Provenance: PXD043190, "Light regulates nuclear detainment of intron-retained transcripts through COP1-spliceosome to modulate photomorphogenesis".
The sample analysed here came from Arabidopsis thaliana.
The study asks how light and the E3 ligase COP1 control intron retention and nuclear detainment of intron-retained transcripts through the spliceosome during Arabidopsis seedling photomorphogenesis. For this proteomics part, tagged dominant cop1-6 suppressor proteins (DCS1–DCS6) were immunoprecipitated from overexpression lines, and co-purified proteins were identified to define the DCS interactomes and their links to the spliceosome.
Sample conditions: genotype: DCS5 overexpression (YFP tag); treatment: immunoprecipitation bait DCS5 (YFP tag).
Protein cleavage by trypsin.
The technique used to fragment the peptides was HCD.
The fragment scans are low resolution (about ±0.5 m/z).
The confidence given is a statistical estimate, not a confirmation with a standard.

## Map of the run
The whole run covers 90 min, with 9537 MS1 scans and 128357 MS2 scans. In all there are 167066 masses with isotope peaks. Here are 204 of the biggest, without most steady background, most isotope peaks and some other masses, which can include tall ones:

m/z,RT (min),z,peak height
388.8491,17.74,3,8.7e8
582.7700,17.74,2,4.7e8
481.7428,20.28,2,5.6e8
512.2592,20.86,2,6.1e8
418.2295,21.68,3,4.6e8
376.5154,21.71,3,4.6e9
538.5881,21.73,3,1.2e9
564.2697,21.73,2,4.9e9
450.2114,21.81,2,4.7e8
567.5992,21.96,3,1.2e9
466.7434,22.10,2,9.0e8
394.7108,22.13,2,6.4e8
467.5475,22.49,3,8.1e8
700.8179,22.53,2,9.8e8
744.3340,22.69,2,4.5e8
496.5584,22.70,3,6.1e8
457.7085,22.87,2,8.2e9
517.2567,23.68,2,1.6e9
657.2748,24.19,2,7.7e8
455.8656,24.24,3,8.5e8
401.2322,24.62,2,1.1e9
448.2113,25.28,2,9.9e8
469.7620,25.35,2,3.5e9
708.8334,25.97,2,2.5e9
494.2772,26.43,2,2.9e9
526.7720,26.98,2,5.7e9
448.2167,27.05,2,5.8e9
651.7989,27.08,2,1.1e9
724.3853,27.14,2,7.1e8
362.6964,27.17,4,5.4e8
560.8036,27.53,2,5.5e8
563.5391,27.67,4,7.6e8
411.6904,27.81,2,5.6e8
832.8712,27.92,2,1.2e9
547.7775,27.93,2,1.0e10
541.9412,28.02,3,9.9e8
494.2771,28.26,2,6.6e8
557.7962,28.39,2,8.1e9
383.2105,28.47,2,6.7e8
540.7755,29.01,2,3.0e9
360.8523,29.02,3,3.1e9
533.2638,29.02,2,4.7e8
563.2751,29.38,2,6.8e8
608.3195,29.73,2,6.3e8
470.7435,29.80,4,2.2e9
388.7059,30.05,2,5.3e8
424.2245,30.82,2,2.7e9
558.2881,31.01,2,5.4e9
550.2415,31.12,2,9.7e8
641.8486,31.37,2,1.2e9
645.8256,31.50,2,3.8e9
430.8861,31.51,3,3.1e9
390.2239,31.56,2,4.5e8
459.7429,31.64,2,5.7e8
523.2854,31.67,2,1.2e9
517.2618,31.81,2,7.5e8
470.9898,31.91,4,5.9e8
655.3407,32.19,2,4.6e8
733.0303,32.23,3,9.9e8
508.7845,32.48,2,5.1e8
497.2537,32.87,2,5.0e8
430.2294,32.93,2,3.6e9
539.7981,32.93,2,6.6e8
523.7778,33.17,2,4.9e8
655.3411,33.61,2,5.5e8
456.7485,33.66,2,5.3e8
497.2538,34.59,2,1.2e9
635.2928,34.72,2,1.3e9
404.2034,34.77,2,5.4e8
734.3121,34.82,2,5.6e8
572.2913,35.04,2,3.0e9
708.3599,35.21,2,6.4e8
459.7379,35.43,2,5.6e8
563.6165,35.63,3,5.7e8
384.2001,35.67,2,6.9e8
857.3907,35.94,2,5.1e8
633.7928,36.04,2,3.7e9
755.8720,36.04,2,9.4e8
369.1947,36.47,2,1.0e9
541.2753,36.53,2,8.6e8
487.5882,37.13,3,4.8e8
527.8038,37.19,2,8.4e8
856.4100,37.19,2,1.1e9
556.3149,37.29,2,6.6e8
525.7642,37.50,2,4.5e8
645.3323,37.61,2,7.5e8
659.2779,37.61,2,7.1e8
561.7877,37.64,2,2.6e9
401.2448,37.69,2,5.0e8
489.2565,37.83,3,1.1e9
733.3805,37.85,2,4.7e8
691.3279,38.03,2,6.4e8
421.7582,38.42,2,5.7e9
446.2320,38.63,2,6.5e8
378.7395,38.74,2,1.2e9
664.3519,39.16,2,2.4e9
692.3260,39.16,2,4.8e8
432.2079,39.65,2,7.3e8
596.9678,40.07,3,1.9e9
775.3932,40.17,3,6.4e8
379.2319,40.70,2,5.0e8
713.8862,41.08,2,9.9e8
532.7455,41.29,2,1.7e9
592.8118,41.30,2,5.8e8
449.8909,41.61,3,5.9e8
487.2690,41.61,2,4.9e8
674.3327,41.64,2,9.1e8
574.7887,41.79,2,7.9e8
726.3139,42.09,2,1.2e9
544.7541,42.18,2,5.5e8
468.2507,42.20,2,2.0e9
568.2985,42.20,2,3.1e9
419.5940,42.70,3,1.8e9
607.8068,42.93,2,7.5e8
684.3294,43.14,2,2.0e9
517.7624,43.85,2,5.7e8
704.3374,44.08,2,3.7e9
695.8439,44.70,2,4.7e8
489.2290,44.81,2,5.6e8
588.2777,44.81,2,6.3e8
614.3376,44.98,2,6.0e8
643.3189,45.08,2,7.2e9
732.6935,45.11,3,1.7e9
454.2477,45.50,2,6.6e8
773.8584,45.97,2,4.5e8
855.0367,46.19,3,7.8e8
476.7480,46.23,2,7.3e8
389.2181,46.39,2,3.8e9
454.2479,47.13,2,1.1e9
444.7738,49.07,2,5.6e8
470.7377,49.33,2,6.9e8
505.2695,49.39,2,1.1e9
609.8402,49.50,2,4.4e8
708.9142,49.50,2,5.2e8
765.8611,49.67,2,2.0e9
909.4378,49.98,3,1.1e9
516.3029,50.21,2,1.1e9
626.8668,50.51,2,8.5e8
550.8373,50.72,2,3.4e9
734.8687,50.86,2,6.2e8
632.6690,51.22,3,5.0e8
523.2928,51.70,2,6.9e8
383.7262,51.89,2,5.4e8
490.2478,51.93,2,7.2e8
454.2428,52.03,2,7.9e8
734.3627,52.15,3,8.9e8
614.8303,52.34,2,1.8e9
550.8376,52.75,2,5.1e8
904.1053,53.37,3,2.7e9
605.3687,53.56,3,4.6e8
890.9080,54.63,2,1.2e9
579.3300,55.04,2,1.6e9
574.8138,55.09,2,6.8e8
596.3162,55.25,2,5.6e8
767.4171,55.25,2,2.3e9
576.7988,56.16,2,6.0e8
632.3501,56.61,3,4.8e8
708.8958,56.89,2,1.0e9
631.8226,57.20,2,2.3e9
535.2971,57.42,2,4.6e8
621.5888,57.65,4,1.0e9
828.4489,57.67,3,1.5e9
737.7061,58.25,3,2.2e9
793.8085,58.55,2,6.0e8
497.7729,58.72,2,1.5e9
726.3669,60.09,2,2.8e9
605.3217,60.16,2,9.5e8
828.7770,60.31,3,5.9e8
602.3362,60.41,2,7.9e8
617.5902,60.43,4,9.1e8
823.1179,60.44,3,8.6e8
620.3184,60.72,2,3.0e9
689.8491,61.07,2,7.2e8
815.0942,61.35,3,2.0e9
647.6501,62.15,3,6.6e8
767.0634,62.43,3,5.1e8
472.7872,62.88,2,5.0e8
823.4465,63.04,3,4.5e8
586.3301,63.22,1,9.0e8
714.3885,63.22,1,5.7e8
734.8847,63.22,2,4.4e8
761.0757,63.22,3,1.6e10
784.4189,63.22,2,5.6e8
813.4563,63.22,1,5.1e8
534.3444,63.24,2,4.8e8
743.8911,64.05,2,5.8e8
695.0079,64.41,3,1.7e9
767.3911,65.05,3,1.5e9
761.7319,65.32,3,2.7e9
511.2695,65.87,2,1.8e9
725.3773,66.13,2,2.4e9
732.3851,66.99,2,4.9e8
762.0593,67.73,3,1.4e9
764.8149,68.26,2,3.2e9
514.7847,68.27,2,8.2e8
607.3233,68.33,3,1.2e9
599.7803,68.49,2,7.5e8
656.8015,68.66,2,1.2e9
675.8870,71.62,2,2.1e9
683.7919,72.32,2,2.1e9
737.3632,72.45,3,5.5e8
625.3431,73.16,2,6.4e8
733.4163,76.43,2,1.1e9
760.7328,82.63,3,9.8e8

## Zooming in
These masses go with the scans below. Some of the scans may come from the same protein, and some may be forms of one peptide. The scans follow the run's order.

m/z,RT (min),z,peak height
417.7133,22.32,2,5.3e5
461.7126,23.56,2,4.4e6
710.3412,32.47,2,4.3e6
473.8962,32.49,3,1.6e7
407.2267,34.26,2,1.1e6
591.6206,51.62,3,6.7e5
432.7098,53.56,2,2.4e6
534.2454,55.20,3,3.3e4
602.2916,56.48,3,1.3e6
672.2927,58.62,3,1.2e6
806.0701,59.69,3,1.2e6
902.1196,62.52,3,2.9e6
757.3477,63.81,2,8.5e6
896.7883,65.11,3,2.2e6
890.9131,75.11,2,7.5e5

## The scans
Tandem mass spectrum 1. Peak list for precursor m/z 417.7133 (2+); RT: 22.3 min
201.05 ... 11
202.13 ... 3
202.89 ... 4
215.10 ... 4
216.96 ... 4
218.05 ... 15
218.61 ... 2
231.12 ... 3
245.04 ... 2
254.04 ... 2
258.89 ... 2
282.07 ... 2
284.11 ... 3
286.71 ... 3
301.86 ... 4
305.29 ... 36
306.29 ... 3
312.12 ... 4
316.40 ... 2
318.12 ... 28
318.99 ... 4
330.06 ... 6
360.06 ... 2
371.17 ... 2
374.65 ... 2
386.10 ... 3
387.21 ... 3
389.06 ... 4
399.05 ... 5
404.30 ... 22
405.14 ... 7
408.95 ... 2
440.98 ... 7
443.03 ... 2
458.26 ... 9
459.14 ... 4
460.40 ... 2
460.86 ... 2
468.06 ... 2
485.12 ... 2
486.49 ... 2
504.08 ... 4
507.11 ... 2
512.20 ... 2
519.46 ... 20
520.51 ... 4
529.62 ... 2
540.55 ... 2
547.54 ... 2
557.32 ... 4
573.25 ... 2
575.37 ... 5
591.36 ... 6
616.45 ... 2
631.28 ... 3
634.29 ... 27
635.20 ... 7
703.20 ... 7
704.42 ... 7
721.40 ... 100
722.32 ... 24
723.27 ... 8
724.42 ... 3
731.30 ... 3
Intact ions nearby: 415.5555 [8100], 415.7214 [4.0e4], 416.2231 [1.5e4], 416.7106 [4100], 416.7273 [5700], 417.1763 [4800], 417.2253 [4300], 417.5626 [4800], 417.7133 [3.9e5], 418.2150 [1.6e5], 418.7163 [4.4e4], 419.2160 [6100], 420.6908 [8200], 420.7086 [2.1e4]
Best candidate: ISDDVSAK, 0.99
Source protein: ARM repeat superfamily protein (At2g26780, F4IVJ8)
Assigned peaks:
b2 201.05
y2 218.05
y3 305.29
y6 2+ 318.12
y4 404.30
y4 iso1 405.14
b5-H2O 512.20
y5 519.46
y5 iso1 520.51
y6 634.29
y6 iso1 635.20
y7 721.40
y7 iso1 722.32

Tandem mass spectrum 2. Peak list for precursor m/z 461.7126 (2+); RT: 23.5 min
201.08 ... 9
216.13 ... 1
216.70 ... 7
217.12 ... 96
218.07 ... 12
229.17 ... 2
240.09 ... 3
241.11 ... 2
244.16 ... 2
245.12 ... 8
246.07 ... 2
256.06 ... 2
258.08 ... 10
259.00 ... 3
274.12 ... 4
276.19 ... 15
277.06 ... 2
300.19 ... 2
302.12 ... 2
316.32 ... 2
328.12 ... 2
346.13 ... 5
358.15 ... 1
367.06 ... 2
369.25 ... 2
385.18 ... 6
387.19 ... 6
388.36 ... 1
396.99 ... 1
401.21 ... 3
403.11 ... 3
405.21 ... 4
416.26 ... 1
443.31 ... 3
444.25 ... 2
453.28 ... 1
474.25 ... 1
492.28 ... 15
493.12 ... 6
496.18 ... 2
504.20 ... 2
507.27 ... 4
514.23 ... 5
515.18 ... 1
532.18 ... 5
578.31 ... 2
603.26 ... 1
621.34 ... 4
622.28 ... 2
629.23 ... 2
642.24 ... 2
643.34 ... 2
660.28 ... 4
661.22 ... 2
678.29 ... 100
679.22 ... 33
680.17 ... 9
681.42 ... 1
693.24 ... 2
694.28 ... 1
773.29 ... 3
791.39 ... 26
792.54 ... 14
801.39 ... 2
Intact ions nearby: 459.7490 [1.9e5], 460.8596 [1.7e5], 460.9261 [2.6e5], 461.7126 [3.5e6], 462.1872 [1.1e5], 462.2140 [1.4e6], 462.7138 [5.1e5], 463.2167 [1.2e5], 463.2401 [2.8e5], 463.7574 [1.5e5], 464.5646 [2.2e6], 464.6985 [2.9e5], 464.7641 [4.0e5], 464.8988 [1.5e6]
Best candidate: MIGESEEK, 0.99
Source protein: Alpha/beta-Hydrolases superfamily protein (MAGL16, Q8VZV6)
Assigned peaks:
a2 217.12
b2 245.12
y2-H2O 258.08
a3 274.12
y2 276.19
b3 302.12
y3 405.21
y4 492.28
y4 iso1 493.12
y5 621.34
y5 iso1 622.28
y6-H2O 660.28
y6 678.29
y6 iso1 679.22
y7-H2O 773.29
y7 791.39
y7 iso1 792.54

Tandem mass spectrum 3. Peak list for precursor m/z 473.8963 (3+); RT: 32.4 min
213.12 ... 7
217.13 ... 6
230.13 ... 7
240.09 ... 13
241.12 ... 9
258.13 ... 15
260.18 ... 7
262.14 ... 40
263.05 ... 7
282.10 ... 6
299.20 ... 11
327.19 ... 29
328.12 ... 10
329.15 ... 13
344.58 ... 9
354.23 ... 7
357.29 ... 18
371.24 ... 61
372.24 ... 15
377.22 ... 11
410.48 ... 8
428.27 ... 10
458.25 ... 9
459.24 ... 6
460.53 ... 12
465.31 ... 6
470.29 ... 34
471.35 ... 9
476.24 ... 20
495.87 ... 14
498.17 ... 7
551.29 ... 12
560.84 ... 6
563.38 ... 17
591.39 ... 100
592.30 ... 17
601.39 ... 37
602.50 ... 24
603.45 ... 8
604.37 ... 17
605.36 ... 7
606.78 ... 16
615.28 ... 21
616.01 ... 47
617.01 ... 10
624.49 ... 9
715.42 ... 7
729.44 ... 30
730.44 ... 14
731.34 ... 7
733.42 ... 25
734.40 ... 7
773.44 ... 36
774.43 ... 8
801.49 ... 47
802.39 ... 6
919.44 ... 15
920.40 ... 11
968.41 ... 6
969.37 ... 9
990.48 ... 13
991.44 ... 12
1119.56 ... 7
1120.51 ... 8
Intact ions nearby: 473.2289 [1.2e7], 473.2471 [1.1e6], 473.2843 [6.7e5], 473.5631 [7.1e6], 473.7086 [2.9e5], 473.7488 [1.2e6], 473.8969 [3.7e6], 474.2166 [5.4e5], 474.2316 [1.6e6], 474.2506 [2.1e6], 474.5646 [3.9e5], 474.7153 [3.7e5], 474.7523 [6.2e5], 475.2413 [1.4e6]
Best candidate: TAQEAWEKVDDK, 0.99
Source protein: Protein CURVATURE THYLAKOID 1B, chloroplastic (CURT1B, Q8LCA1)
Assigned peaks:
y2 262.14
b6 2+ 344.58
y3 377.22
y4-H2O 458.25
y7 2+ 460.53
y4 476.24
y8 2+ 495.87
y9-H2O 2+ 551.29
y5 604.37
y5 iso1 605.36
y10-H2O 2+ 615.28
y10 2+ 624.49
y6-H2O 715.42
y6 733.42
y6 iso1 734.40
y7 919.44
y8 990.48
y9 1119.56

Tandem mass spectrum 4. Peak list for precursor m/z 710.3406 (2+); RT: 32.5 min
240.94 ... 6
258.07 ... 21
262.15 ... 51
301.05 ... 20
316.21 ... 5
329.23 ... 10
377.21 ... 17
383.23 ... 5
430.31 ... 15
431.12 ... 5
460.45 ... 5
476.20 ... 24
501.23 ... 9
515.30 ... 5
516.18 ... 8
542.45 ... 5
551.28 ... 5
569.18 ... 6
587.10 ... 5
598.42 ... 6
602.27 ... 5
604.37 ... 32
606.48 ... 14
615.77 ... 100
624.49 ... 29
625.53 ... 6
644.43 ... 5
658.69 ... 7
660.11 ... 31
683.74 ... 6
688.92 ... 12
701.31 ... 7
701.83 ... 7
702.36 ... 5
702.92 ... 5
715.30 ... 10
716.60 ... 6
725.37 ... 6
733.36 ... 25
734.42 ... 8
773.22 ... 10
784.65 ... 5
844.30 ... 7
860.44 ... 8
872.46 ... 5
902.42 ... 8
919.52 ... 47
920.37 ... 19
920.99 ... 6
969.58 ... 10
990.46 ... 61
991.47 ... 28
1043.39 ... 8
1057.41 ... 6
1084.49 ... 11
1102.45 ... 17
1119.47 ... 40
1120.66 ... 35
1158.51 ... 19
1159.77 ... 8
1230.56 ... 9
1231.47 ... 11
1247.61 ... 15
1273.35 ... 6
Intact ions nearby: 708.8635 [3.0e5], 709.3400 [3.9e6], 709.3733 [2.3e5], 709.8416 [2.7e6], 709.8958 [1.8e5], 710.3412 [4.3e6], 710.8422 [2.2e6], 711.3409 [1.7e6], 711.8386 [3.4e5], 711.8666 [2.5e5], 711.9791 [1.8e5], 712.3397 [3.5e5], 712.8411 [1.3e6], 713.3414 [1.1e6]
Same neutral mass as scan 3, at another charge and at about the same time. Recurring here: scan 3's y4, y5, y6, y7, y7 2+, y8, y9 and y10 2+.
Best candidate: TAQEAWEKVDDK, 0.99
Source protein: Protein CURVATURE THYLAKOID 1B, chloroplastic (CURT1B, Q8LCA1)
Assigned peaks:
y2 262.15
b3 301.05
y3 377.21
b4 430.31
b4 iso1 431.12
y7 2+ 460.45
y4 476.20
b5 501.23
y9-H2O 2+ 551.28
y5 604.37
y10 2+ 624.49
y11 2+ 660.11
precursor-H2O 2+ 701.31
y6-H2O 715.30
y6 733.36
y6 iso1 734.42
y7-NH3 902.42
y7 919.52
y7 iso1 920.37
y8 990.46
y8 iso1 991.47
b9 1043.39
y9-NH3 1102.45
y9 1119.47
y9 iso1 1120.66
b10 1158.51
y10-NH3 1230.56
y10 1247.61

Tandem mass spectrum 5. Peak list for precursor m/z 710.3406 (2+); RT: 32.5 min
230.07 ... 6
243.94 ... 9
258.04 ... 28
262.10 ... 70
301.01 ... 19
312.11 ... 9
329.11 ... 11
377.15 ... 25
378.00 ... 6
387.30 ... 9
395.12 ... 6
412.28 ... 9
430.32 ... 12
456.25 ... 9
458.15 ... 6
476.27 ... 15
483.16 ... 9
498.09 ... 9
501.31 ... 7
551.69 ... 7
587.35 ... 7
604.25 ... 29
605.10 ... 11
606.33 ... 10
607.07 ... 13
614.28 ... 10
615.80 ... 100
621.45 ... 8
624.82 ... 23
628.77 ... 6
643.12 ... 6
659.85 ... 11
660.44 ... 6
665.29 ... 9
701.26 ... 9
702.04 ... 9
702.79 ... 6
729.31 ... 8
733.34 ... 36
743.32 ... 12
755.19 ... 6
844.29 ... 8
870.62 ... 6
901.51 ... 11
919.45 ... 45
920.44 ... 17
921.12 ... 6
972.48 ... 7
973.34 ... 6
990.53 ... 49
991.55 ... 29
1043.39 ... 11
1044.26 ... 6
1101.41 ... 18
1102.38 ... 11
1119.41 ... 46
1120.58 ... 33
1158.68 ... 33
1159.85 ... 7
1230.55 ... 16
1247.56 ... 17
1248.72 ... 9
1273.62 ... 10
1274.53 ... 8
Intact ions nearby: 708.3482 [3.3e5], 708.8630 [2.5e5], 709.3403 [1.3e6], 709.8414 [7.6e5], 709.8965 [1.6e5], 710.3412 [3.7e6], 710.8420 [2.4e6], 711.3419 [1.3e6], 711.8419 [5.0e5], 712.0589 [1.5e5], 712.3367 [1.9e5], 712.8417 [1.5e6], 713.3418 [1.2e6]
Same precursor as scan 4 and at about the same time. The peaks in common include that scan's y4, y5, y6, y7, y8, y9, y10 and y11 2+.
Best candidate: TAQEAWEKVDDK, 0.99
Source protein: Protein CURVATURE THYLAKOID 1B, chloroplastic (CURT1B, Q8LCA1)
Assigned peaks:
y2 262.10
b3 301.01
y3 377.15
y3 iso1 378.00
b4-H2O 412.28
b4 430.32
y4-H2O 458.15
y4 476.27
b5-H2O 483.16
b5 501.31
y5-NH3 587.35
y5 604.25
y5 iso1 605.10
y11 2+ 659.85
precursor-H2O 2+ 701.26
y6 733.34
y7-H2O 901.51
y7 919.45
y7 iso1 920.44
y8-H2O 972.48
y8 990.53
y8 iso1 991.55
b9 1043.39
b9 iso1 1044.26
y9-H2O 1101.41
y9-H2O iso1 1102.38
y9 1119.41
y9 iso1 1120.58
b10 1158.68
b10 iso1 1159.85
y10-NH3 1230.55
y10 1247.56
y10 iso1 1248.72
b11 1273.62
b11 iso1 1274.53

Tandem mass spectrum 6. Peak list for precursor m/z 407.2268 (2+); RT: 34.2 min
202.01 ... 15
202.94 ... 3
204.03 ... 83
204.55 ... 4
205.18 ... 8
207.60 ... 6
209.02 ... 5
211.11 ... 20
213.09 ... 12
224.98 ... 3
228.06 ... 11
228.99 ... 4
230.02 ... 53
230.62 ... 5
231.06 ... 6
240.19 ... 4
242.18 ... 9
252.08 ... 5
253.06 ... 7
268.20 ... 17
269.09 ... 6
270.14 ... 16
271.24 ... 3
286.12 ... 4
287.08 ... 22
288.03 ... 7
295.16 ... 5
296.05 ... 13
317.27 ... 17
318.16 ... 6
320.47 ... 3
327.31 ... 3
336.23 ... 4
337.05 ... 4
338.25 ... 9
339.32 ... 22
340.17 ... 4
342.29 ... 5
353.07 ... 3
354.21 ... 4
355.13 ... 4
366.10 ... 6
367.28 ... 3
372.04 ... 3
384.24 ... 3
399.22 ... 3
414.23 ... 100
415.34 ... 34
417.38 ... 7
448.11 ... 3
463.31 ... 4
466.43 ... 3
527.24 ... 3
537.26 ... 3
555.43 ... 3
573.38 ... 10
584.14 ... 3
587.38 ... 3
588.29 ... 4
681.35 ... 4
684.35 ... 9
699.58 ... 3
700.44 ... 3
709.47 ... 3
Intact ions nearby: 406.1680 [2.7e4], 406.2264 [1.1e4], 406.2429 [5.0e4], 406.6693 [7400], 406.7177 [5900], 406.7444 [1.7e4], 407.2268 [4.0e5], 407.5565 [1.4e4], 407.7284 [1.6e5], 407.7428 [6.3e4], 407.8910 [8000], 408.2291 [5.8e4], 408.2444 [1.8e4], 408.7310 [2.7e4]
Best candidate: NDGIPLKG, 0.99
Source protein: a variant or close relative of Alpha/beta-Hydrolases superfamily protein (MAGL16, Q8VZV6)
Assigned peaks:
a2 202.01
y2 204.03
b2-NH3 213.09
b2 230.02
b3-NH3 270.14
b3 287.08
y3 317.27
y4 414.23
y4 iso1 415.34
y5 527.24
y7-H2O 681.35

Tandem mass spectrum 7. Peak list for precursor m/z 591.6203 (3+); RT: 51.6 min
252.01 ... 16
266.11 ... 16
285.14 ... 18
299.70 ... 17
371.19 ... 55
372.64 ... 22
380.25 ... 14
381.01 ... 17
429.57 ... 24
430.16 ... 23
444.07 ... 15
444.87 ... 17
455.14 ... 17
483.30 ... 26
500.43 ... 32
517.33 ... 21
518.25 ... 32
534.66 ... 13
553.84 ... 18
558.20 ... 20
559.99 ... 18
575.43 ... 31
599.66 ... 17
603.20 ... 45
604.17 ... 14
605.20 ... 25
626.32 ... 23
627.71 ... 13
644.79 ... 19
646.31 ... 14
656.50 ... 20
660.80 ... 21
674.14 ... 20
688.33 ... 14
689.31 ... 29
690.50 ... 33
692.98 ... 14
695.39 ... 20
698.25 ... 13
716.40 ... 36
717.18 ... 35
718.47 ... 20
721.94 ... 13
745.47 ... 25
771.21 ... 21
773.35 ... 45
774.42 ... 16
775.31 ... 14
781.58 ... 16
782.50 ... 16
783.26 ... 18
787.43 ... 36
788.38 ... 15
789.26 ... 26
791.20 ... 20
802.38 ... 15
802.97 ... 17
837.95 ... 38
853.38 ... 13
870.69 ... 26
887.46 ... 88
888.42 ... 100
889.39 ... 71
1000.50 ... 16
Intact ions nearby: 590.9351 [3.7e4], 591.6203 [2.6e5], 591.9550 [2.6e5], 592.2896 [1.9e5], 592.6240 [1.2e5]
Best candidate: VAGNFHFIPGQSFHQS, 0.60
Source protein: Endoplasmic reticulum vesicle transporter protein (At1g22200, A0A178WAG4), if the peptide is right
Assigned peaks:
y3 371.19
b8 2+ or y8 2+ 444.07
b9-H2O 2+ 483.30
y4 518.25
y5 605.20
b6 626.32
b13-H2O 2+ 692.98
y12 2+ 716.40
b7 or y13 2+ 773.35
y8 887.46
y9 1000.50

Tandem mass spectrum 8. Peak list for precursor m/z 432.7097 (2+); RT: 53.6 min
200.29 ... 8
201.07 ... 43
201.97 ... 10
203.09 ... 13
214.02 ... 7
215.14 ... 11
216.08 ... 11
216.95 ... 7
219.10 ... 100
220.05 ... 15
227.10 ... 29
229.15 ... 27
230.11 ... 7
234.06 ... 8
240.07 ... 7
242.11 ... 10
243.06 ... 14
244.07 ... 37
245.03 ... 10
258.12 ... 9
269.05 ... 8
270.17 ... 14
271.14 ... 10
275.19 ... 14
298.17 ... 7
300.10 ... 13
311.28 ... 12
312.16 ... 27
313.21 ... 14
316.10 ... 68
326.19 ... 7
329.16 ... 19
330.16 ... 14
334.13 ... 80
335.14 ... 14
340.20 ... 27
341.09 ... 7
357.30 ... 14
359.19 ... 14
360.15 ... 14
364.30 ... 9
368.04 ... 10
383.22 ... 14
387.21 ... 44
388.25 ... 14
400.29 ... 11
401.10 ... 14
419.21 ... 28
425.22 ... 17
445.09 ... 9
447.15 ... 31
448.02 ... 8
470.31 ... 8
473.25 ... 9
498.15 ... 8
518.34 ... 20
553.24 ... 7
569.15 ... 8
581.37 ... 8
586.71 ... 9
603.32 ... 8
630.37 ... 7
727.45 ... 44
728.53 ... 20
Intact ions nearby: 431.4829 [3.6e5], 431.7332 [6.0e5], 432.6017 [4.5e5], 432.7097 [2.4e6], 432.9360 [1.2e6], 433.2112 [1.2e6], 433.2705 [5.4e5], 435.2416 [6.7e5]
Best candidate: MSDLAQSL, 0.90
Source protein: Nucleoid-associated protein At2g24020, chloroplastic (STIC2, O82230) (or a close relative)
Assigned peaks:
b2-H2O 201.07
b2 or y2 219.10
b3-H2O 316.10
y3-H2O 329.16
b3 334.13
b4 447.15
b4 iso1 448.02
b5 518.34

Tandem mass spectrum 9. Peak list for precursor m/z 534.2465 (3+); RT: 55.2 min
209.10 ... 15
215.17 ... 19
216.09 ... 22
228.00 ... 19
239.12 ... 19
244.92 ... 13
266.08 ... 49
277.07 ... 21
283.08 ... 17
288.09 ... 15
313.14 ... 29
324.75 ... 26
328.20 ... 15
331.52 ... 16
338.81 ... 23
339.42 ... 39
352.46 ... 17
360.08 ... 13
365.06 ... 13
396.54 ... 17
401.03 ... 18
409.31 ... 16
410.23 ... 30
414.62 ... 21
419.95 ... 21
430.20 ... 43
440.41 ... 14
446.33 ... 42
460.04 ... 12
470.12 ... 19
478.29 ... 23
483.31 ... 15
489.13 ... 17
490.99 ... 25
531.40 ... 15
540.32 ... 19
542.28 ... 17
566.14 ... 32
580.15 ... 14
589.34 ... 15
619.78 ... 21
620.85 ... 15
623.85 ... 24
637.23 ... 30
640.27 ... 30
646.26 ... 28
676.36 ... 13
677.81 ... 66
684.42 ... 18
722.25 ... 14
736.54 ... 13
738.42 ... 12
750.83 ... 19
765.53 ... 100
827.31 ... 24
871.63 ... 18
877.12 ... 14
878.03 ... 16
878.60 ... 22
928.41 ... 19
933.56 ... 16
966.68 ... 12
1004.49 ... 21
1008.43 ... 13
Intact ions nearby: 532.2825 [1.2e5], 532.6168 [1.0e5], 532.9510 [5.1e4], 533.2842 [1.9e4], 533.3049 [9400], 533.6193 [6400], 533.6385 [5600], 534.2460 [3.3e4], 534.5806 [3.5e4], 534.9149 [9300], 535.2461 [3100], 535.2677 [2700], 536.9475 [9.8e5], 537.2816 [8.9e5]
Best candidate: no peptide assigned

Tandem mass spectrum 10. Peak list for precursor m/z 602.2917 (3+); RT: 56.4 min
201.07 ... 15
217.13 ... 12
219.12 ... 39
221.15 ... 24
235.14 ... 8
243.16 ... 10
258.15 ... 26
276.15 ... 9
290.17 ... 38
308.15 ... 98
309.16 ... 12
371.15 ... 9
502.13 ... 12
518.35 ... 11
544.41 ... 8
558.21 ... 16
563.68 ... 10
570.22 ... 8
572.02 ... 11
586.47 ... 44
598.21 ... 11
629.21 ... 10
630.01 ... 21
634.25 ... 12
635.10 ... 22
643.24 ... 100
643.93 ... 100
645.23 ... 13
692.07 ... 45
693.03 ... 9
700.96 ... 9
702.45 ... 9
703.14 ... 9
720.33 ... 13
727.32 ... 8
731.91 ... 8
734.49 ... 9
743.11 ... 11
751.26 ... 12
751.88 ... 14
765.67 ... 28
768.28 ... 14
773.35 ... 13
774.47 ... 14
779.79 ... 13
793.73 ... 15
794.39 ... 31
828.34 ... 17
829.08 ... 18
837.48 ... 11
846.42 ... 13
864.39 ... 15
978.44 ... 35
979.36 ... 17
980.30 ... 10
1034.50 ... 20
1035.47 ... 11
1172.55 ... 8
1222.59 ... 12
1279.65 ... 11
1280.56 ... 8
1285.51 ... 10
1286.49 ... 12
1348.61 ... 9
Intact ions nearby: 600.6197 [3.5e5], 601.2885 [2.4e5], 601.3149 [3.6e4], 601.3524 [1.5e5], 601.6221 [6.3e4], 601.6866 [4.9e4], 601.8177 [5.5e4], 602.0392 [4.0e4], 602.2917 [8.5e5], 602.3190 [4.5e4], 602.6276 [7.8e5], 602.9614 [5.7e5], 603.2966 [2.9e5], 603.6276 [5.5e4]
Best candidate: GLHPISDANEHNPFGSL, 0.99
Source protein: Alpha/beta-Hydrolases superfamily protein (MAGL16, Q8VZV6)
Assigned peaks:
y2-H2O 201.07
y2 219.12
y3-H2O 258.15
y3 276.15
b3-H2O 290.17
b3 308.15
b5 518.35
b11 2+ 586.47
y6 634.25
b12 2+ 643.24
b13 2+ 692.07
y13 2+ 700.96
b7 720.33
b14 2+ 765.67
b8-H2O 773.35
b15 2+ 793.73
b16-H2O 2+ 828.34
b16 2+ 837.48
b10 1034.50
b10 iso1 1035.47
b12 1285.51

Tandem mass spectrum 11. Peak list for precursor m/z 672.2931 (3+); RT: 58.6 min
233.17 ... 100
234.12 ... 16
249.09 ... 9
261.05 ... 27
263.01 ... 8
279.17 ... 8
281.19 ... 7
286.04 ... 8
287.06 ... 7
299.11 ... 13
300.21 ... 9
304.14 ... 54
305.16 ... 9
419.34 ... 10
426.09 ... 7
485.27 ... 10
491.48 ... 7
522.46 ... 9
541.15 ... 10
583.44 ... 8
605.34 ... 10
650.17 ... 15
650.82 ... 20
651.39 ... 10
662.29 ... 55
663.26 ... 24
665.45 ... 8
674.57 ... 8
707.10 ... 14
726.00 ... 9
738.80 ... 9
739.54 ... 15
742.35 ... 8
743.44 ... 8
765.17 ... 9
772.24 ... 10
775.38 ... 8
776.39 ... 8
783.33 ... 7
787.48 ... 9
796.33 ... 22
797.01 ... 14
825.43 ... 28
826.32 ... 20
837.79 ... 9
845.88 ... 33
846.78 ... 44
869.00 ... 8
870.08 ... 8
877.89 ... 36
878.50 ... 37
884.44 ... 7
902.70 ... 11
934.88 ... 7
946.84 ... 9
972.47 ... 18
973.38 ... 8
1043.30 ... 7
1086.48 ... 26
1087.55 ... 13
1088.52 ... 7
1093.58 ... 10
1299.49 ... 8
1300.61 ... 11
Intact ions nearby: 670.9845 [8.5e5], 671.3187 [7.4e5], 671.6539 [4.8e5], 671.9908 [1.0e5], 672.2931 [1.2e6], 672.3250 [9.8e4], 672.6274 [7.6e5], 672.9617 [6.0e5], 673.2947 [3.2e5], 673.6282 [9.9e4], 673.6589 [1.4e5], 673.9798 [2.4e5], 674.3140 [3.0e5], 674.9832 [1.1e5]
Best candidate: FIYDM(+15.99)DKNFYGWDER, 0.99
Source protein: Acetyl-coenzyme A carboxylase carboxyl transferase subunit beta, chloroplastic (accD, P56765)
Assigned peaks:
a2 233.17
y2 304.14
y3 419.34
b8 2+ 522.46
y4 605.34
y5 662.29
y5 iso1 663.26
y10 2+ 665.45
y11 2+ 738.80
b6-H2O 783.33
y12-H2O 2+ 787.48
y12 2+ 796.33
y6 825.43
y13-H2O 2+ 869.00
y13 2+ 877.89
y14 2+ 934.88
y7 972.47
y7 iso1 973.38
y8 1086.48
y8 iso1 1087.55

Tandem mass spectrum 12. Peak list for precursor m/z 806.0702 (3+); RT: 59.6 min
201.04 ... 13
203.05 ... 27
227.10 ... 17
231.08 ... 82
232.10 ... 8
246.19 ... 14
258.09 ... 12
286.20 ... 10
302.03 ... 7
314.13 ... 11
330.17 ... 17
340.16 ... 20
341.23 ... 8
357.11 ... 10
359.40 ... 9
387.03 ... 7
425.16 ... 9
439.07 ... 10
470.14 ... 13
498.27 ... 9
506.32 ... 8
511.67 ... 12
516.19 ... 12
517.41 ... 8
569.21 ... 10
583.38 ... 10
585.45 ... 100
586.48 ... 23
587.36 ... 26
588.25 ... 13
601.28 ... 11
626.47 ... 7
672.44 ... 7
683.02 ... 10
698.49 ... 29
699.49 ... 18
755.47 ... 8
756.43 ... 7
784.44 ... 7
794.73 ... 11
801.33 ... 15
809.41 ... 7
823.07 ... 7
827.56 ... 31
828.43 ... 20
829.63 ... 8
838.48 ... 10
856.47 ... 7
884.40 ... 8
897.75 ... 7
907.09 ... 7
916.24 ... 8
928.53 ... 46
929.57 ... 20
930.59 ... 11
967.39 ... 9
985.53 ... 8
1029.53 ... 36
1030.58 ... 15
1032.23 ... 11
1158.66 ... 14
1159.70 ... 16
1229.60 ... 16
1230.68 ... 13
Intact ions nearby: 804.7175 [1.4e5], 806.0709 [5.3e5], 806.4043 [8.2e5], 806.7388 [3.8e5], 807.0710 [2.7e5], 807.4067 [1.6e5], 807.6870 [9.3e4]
Best candidate: TEVGEAPATTTEAETTELPEIVK, 0.99
Source protein: Protein CURVATURE THYLAKOID 1B, chloroplastic (CURT1B, Q8LCA1)
Assigned peaks:
a2 203.05
b2 231.08
y2 246.19
b3 330.17
y3 359.40
b5-H2O 498.27
b5 516.19
b6-H2O 569.21
y5 585.45
y5 iso1 586.48
b6 587.36
b6 iso1 588.25
y6 698.49
b8 755.47
y7-H2O 809.41
y7 827.56
b9-H2O 838.48
b9 856.47
y8 928.53
y8 iso1 929.57
y9 or b20 2+ 1029.53
y10 1158.66
y11 1229.60
y11 iso1 1230.68

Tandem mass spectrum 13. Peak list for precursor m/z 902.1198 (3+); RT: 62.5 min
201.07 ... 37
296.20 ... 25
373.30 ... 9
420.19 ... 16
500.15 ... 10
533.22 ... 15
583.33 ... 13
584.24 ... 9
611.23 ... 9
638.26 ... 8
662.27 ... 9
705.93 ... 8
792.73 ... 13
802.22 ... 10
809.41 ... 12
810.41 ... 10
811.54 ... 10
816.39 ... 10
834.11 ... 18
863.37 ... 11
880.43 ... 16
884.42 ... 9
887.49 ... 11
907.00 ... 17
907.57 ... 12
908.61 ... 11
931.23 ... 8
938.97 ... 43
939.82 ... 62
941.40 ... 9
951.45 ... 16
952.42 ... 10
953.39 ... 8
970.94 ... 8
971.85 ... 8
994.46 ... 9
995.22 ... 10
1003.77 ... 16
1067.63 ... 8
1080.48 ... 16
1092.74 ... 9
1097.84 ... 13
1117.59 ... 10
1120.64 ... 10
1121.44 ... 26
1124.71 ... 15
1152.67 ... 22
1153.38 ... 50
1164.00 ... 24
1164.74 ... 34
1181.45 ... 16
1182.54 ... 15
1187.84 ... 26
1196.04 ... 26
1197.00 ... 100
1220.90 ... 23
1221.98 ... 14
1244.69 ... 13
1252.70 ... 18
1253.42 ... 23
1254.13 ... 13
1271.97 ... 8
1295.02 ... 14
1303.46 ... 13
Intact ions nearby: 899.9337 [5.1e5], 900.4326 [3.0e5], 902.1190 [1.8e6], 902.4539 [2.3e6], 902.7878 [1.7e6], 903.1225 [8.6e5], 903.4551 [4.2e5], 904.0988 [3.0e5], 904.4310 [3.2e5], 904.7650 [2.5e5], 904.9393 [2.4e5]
Best candidate: VTLSGNQQPIRTDITEAAM(+15.99)ELGSEK, 0.99
Source protein: Nucleoid-associated protein At2g24020, chloroplastic (STIC2, O82230)
Assigned peaks:
b2 201.07
b3-H2O 296.20
y4 420.19
y5 533.22
y6 662.27
y7 809.41
y15 2+ 834.11
y8 880.43
y17 2+ 938.97
b18-H2O 2+ or b18-NH3 2+ 939.82
y9 951.45
y9 iso1 952.42
y10 1080.48
y21 2+ 1152.67
y11 1181.45
y22 2+ 1196.04
y23 2+ 1252.70
y24 2+ 1303.46

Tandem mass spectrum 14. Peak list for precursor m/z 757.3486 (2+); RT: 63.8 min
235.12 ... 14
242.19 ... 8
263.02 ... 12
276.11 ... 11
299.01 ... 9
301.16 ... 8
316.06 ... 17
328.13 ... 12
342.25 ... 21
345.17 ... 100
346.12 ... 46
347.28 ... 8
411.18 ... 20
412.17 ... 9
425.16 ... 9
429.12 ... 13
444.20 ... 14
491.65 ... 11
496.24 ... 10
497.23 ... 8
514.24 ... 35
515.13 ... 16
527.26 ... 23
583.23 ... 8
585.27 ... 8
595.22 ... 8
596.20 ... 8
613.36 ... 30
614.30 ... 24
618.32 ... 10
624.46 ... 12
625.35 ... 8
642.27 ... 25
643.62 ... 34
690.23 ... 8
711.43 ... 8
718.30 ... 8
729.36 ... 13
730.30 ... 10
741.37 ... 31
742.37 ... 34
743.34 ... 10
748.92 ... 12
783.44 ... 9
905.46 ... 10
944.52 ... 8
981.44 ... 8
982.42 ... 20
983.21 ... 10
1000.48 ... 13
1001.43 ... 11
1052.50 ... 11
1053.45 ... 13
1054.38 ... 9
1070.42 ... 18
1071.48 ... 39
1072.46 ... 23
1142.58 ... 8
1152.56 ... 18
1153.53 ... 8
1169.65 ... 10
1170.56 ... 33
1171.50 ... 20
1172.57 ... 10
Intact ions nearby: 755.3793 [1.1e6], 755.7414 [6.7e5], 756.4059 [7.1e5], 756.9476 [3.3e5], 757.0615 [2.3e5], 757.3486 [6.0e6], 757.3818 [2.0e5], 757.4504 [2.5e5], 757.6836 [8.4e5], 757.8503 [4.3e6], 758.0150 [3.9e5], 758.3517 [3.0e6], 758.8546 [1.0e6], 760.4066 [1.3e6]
Best candidate: NDDVAFNKQATGFS, 0.55
Source protein: Myb-like domain-containing protein (AN1_LOCUS17869, A0A654FNL0), if the peptide is right
Assigned peaks:
y2-H2O 235.12
b3-NH3 328.13
b3 345.17
y4 411.18
b4 444.20
y11 2+ 585.27
y9-H2O 981.44
y9-NH3 982.42
y10-H2O 1052.50
y10-NH3 1053.45
y10-NH3 iso1 1054.38
y10 1070.42
y11-NH3 1152.56
y11-NH3 iso1 1153.53
y11 1169.65

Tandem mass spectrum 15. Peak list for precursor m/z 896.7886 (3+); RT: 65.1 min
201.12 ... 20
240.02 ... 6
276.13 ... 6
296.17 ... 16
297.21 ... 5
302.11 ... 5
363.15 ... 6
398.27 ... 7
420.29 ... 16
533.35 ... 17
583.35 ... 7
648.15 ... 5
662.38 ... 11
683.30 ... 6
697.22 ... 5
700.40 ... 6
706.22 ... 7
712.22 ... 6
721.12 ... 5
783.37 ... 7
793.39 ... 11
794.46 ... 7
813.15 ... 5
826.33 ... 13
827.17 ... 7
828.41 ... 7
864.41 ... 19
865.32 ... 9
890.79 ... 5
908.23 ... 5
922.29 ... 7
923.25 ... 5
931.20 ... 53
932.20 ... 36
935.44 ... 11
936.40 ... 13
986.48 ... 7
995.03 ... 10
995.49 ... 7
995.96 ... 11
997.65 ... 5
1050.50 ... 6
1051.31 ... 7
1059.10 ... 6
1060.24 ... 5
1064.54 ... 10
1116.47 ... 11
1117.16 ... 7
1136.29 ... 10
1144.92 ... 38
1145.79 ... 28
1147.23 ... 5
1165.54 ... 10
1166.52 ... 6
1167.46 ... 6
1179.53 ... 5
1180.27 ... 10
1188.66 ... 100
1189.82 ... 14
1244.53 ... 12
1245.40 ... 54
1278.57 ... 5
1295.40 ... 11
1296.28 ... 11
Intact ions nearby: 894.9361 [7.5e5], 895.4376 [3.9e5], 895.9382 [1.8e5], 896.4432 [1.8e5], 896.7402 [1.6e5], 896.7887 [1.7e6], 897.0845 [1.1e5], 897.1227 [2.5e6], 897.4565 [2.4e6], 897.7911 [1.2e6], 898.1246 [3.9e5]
Compared with scan 13, the neutral mass is about 15.99 Da lighter. Recurring here: scan 13's b2, y4, y5 and y6. Shifted by that mass: scan 13's y7 to 793.39, y8 to 864.41, y9 to 935.44, y10 to 1064.54, y11 to 1165.54.
Best candidate: VTLSGNQQPIRTDITEAAMELGSEK, 0.99
Source protein: Nucleoid-associated protein At2g24020, chloroplastic (STIC2, O82230)
Assigned peaks:
b2 201.12
y2 276.13
b3-H2O 296.17
y3 363.15
y4 420.29
y5 533.35
y6 662.38
b7-NH3 683.30
b7 700.40
y7 793.39
y7 iso1 794.46
b15 2+ 813.15
y15 2+ 826.33
y8 864.41
y8 iso1 865.32
y17 2+ 931.20
y9 935.44
y18 2+ 995.03
y19 2+ 1059.10
y10 1064.54
y20 2+ 1116.47
y21 2+ 1144.92
y11 1165.54
y11 iso1 1166.52
y23 2+ 1244.53
y12 1278.57
y24 2+ 1295.40

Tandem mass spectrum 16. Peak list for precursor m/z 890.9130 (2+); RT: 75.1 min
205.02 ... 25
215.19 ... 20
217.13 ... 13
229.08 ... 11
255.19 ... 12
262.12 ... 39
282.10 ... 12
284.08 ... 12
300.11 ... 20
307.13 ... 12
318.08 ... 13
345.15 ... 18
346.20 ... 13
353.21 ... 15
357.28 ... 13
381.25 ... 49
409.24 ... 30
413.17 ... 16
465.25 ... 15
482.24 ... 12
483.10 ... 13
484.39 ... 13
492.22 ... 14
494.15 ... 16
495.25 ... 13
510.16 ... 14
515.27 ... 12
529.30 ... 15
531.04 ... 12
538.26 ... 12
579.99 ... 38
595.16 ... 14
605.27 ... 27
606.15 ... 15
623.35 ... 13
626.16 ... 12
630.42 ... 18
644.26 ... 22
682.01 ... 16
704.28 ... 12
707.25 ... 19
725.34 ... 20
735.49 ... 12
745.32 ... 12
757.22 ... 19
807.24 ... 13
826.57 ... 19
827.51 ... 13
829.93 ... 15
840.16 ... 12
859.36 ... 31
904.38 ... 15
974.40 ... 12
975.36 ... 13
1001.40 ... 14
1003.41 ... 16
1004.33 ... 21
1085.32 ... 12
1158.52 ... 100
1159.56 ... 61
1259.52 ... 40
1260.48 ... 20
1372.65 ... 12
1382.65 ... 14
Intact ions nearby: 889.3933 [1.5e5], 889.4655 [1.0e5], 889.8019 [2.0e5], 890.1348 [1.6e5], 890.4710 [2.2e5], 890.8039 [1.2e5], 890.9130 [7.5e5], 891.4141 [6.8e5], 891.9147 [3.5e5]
Best candidate: GFGFITPSDGGDDLFVH, 0.99
Source protein: Cold shock domain-containing protein 4 (CSP4, Q38896)
Assigned peaks:
b2 205.02
y2 255.19
b3 262.12
a4 381.25
b4 409.24
y4 515.27
y11 2+ 579.99
b6-H2O 605.27
b6 623.35
y5 or y12 2+ 630.42
y6 745.32
y8 859.36
b9-H2O 904.38
y9 974.40
y11 1158.52
y11 iso1 1159.56
y12 1259.52
y12 iso1 1260.48
y13 1372.65

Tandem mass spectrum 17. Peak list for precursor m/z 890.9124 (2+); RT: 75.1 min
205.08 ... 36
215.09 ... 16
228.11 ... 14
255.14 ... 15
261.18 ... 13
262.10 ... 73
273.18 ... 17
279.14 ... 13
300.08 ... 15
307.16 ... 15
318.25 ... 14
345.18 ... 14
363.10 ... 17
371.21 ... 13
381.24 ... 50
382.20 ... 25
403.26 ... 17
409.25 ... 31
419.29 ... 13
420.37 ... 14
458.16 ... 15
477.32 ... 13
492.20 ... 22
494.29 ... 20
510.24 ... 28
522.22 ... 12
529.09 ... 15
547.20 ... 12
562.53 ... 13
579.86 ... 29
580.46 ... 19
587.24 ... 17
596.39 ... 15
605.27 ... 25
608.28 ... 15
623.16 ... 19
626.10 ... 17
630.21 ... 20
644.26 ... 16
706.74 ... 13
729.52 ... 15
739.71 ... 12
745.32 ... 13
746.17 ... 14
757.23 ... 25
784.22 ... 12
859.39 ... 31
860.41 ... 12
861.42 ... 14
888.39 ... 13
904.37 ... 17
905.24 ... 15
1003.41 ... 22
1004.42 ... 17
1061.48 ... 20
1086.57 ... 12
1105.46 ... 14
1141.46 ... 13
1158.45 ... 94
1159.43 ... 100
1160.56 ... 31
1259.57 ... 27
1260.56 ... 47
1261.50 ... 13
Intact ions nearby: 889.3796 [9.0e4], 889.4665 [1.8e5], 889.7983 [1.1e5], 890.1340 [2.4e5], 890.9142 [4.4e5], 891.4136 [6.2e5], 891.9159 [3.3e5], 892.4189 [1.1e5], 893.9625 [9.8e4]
The same precursor as scan 16 and at about the same time. Recurring here: that scan's b4, b6, y2, y6, y8, y11, y11 2+ and y12.
Best candidate: GFGFITPSDGGDDLFVH, 0.99
Source protein: Cold shock domain-containing protein 4 (CSP4, Q38896)
Assigned peaks:
b2 205.08
y2 255.14
b3 262.10
a4 381.24
b4 409.25
a5 494.29
b5 522.22
y11 2+ 579.86
b6-H2O 605.27
b6 623.16
y5 630.21
y6 745.32
y8 859.39
y8 iso1 860.41
b9-H2O 904.37
y10 1061.48
y11 1158.45
y12 1259.57

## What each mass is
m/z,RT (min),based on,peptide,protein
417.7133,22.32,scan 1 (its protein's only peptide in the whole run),ISDDVSAK,ARM repeat superfamily protein (F4IVJ8) (rests on one peptide)
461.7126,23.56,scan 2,MIGESEEK,MAGL16
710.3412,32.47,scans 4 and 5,TAQEAWEKVDDK,CURT1B
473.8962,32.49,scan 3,TAQEAWEKVDDK,CURT1B
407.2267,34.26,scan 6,NDGIPLKG,a variant or close relative of MAGL16
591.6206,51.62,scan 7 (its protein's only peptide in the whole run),VAGNFHFIPGQSFHQS (uncertain),"Endoplasmic reticulum vesicle transporter protein (A0A178WAG4), if the peptide is right (rests on one peptide)"
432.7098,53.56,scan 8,MSDLAQSL,STIC2 (or a close relative)
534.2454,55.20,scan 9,unassigned,-
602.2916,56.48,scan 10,GLHPISDANEHNPFGSL,MAGL16
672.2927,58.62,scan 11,FIYDM(+15.99)DKNFYGWDER,accD
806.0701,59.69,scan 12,TEVGEAPATTTEAETTELPEIVK,CURT1B
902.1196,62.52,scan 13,VTLSGNQQPIRTDITEAAM(+15.99)ELGSEK,STIC2
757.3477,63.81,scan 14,NDDVAFNKQATGFS (uncertain),"Myb-like domain-containing protein (A0A654FNL0), if the peptide is right"
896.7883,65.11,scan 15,VTLSGNQQPIRTDITEAAMELGSEK,STIC2
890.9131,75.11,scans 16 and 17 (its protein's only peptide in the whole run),GFGFITPSDGGDDLFVH,CSP4 (rests on one peptide)

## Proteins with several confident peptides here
- Scans 2, 6 and 10: 3 peptides of Alpha/beta-Hydrolases superfamily protein (MAGL16, Q8VZV6) or of its close relatives.
- Scans 3, 4, 5 and 12: 2 peptides of Protein CURVATURE THYLAKOID 1B, chloroplastic (CURT1B, Q8LCA1). These scans cover residues 66-100 of its 174 residues.
- Scans 8, 13 and 15: 2 peptides of Nucleoid-associated protein At2g24020, chloroplastic (STIC2, O82230). These scans cover residues 116-140 and 164-171 of its 182 residues. 1 of the peptides could also come from a close relative.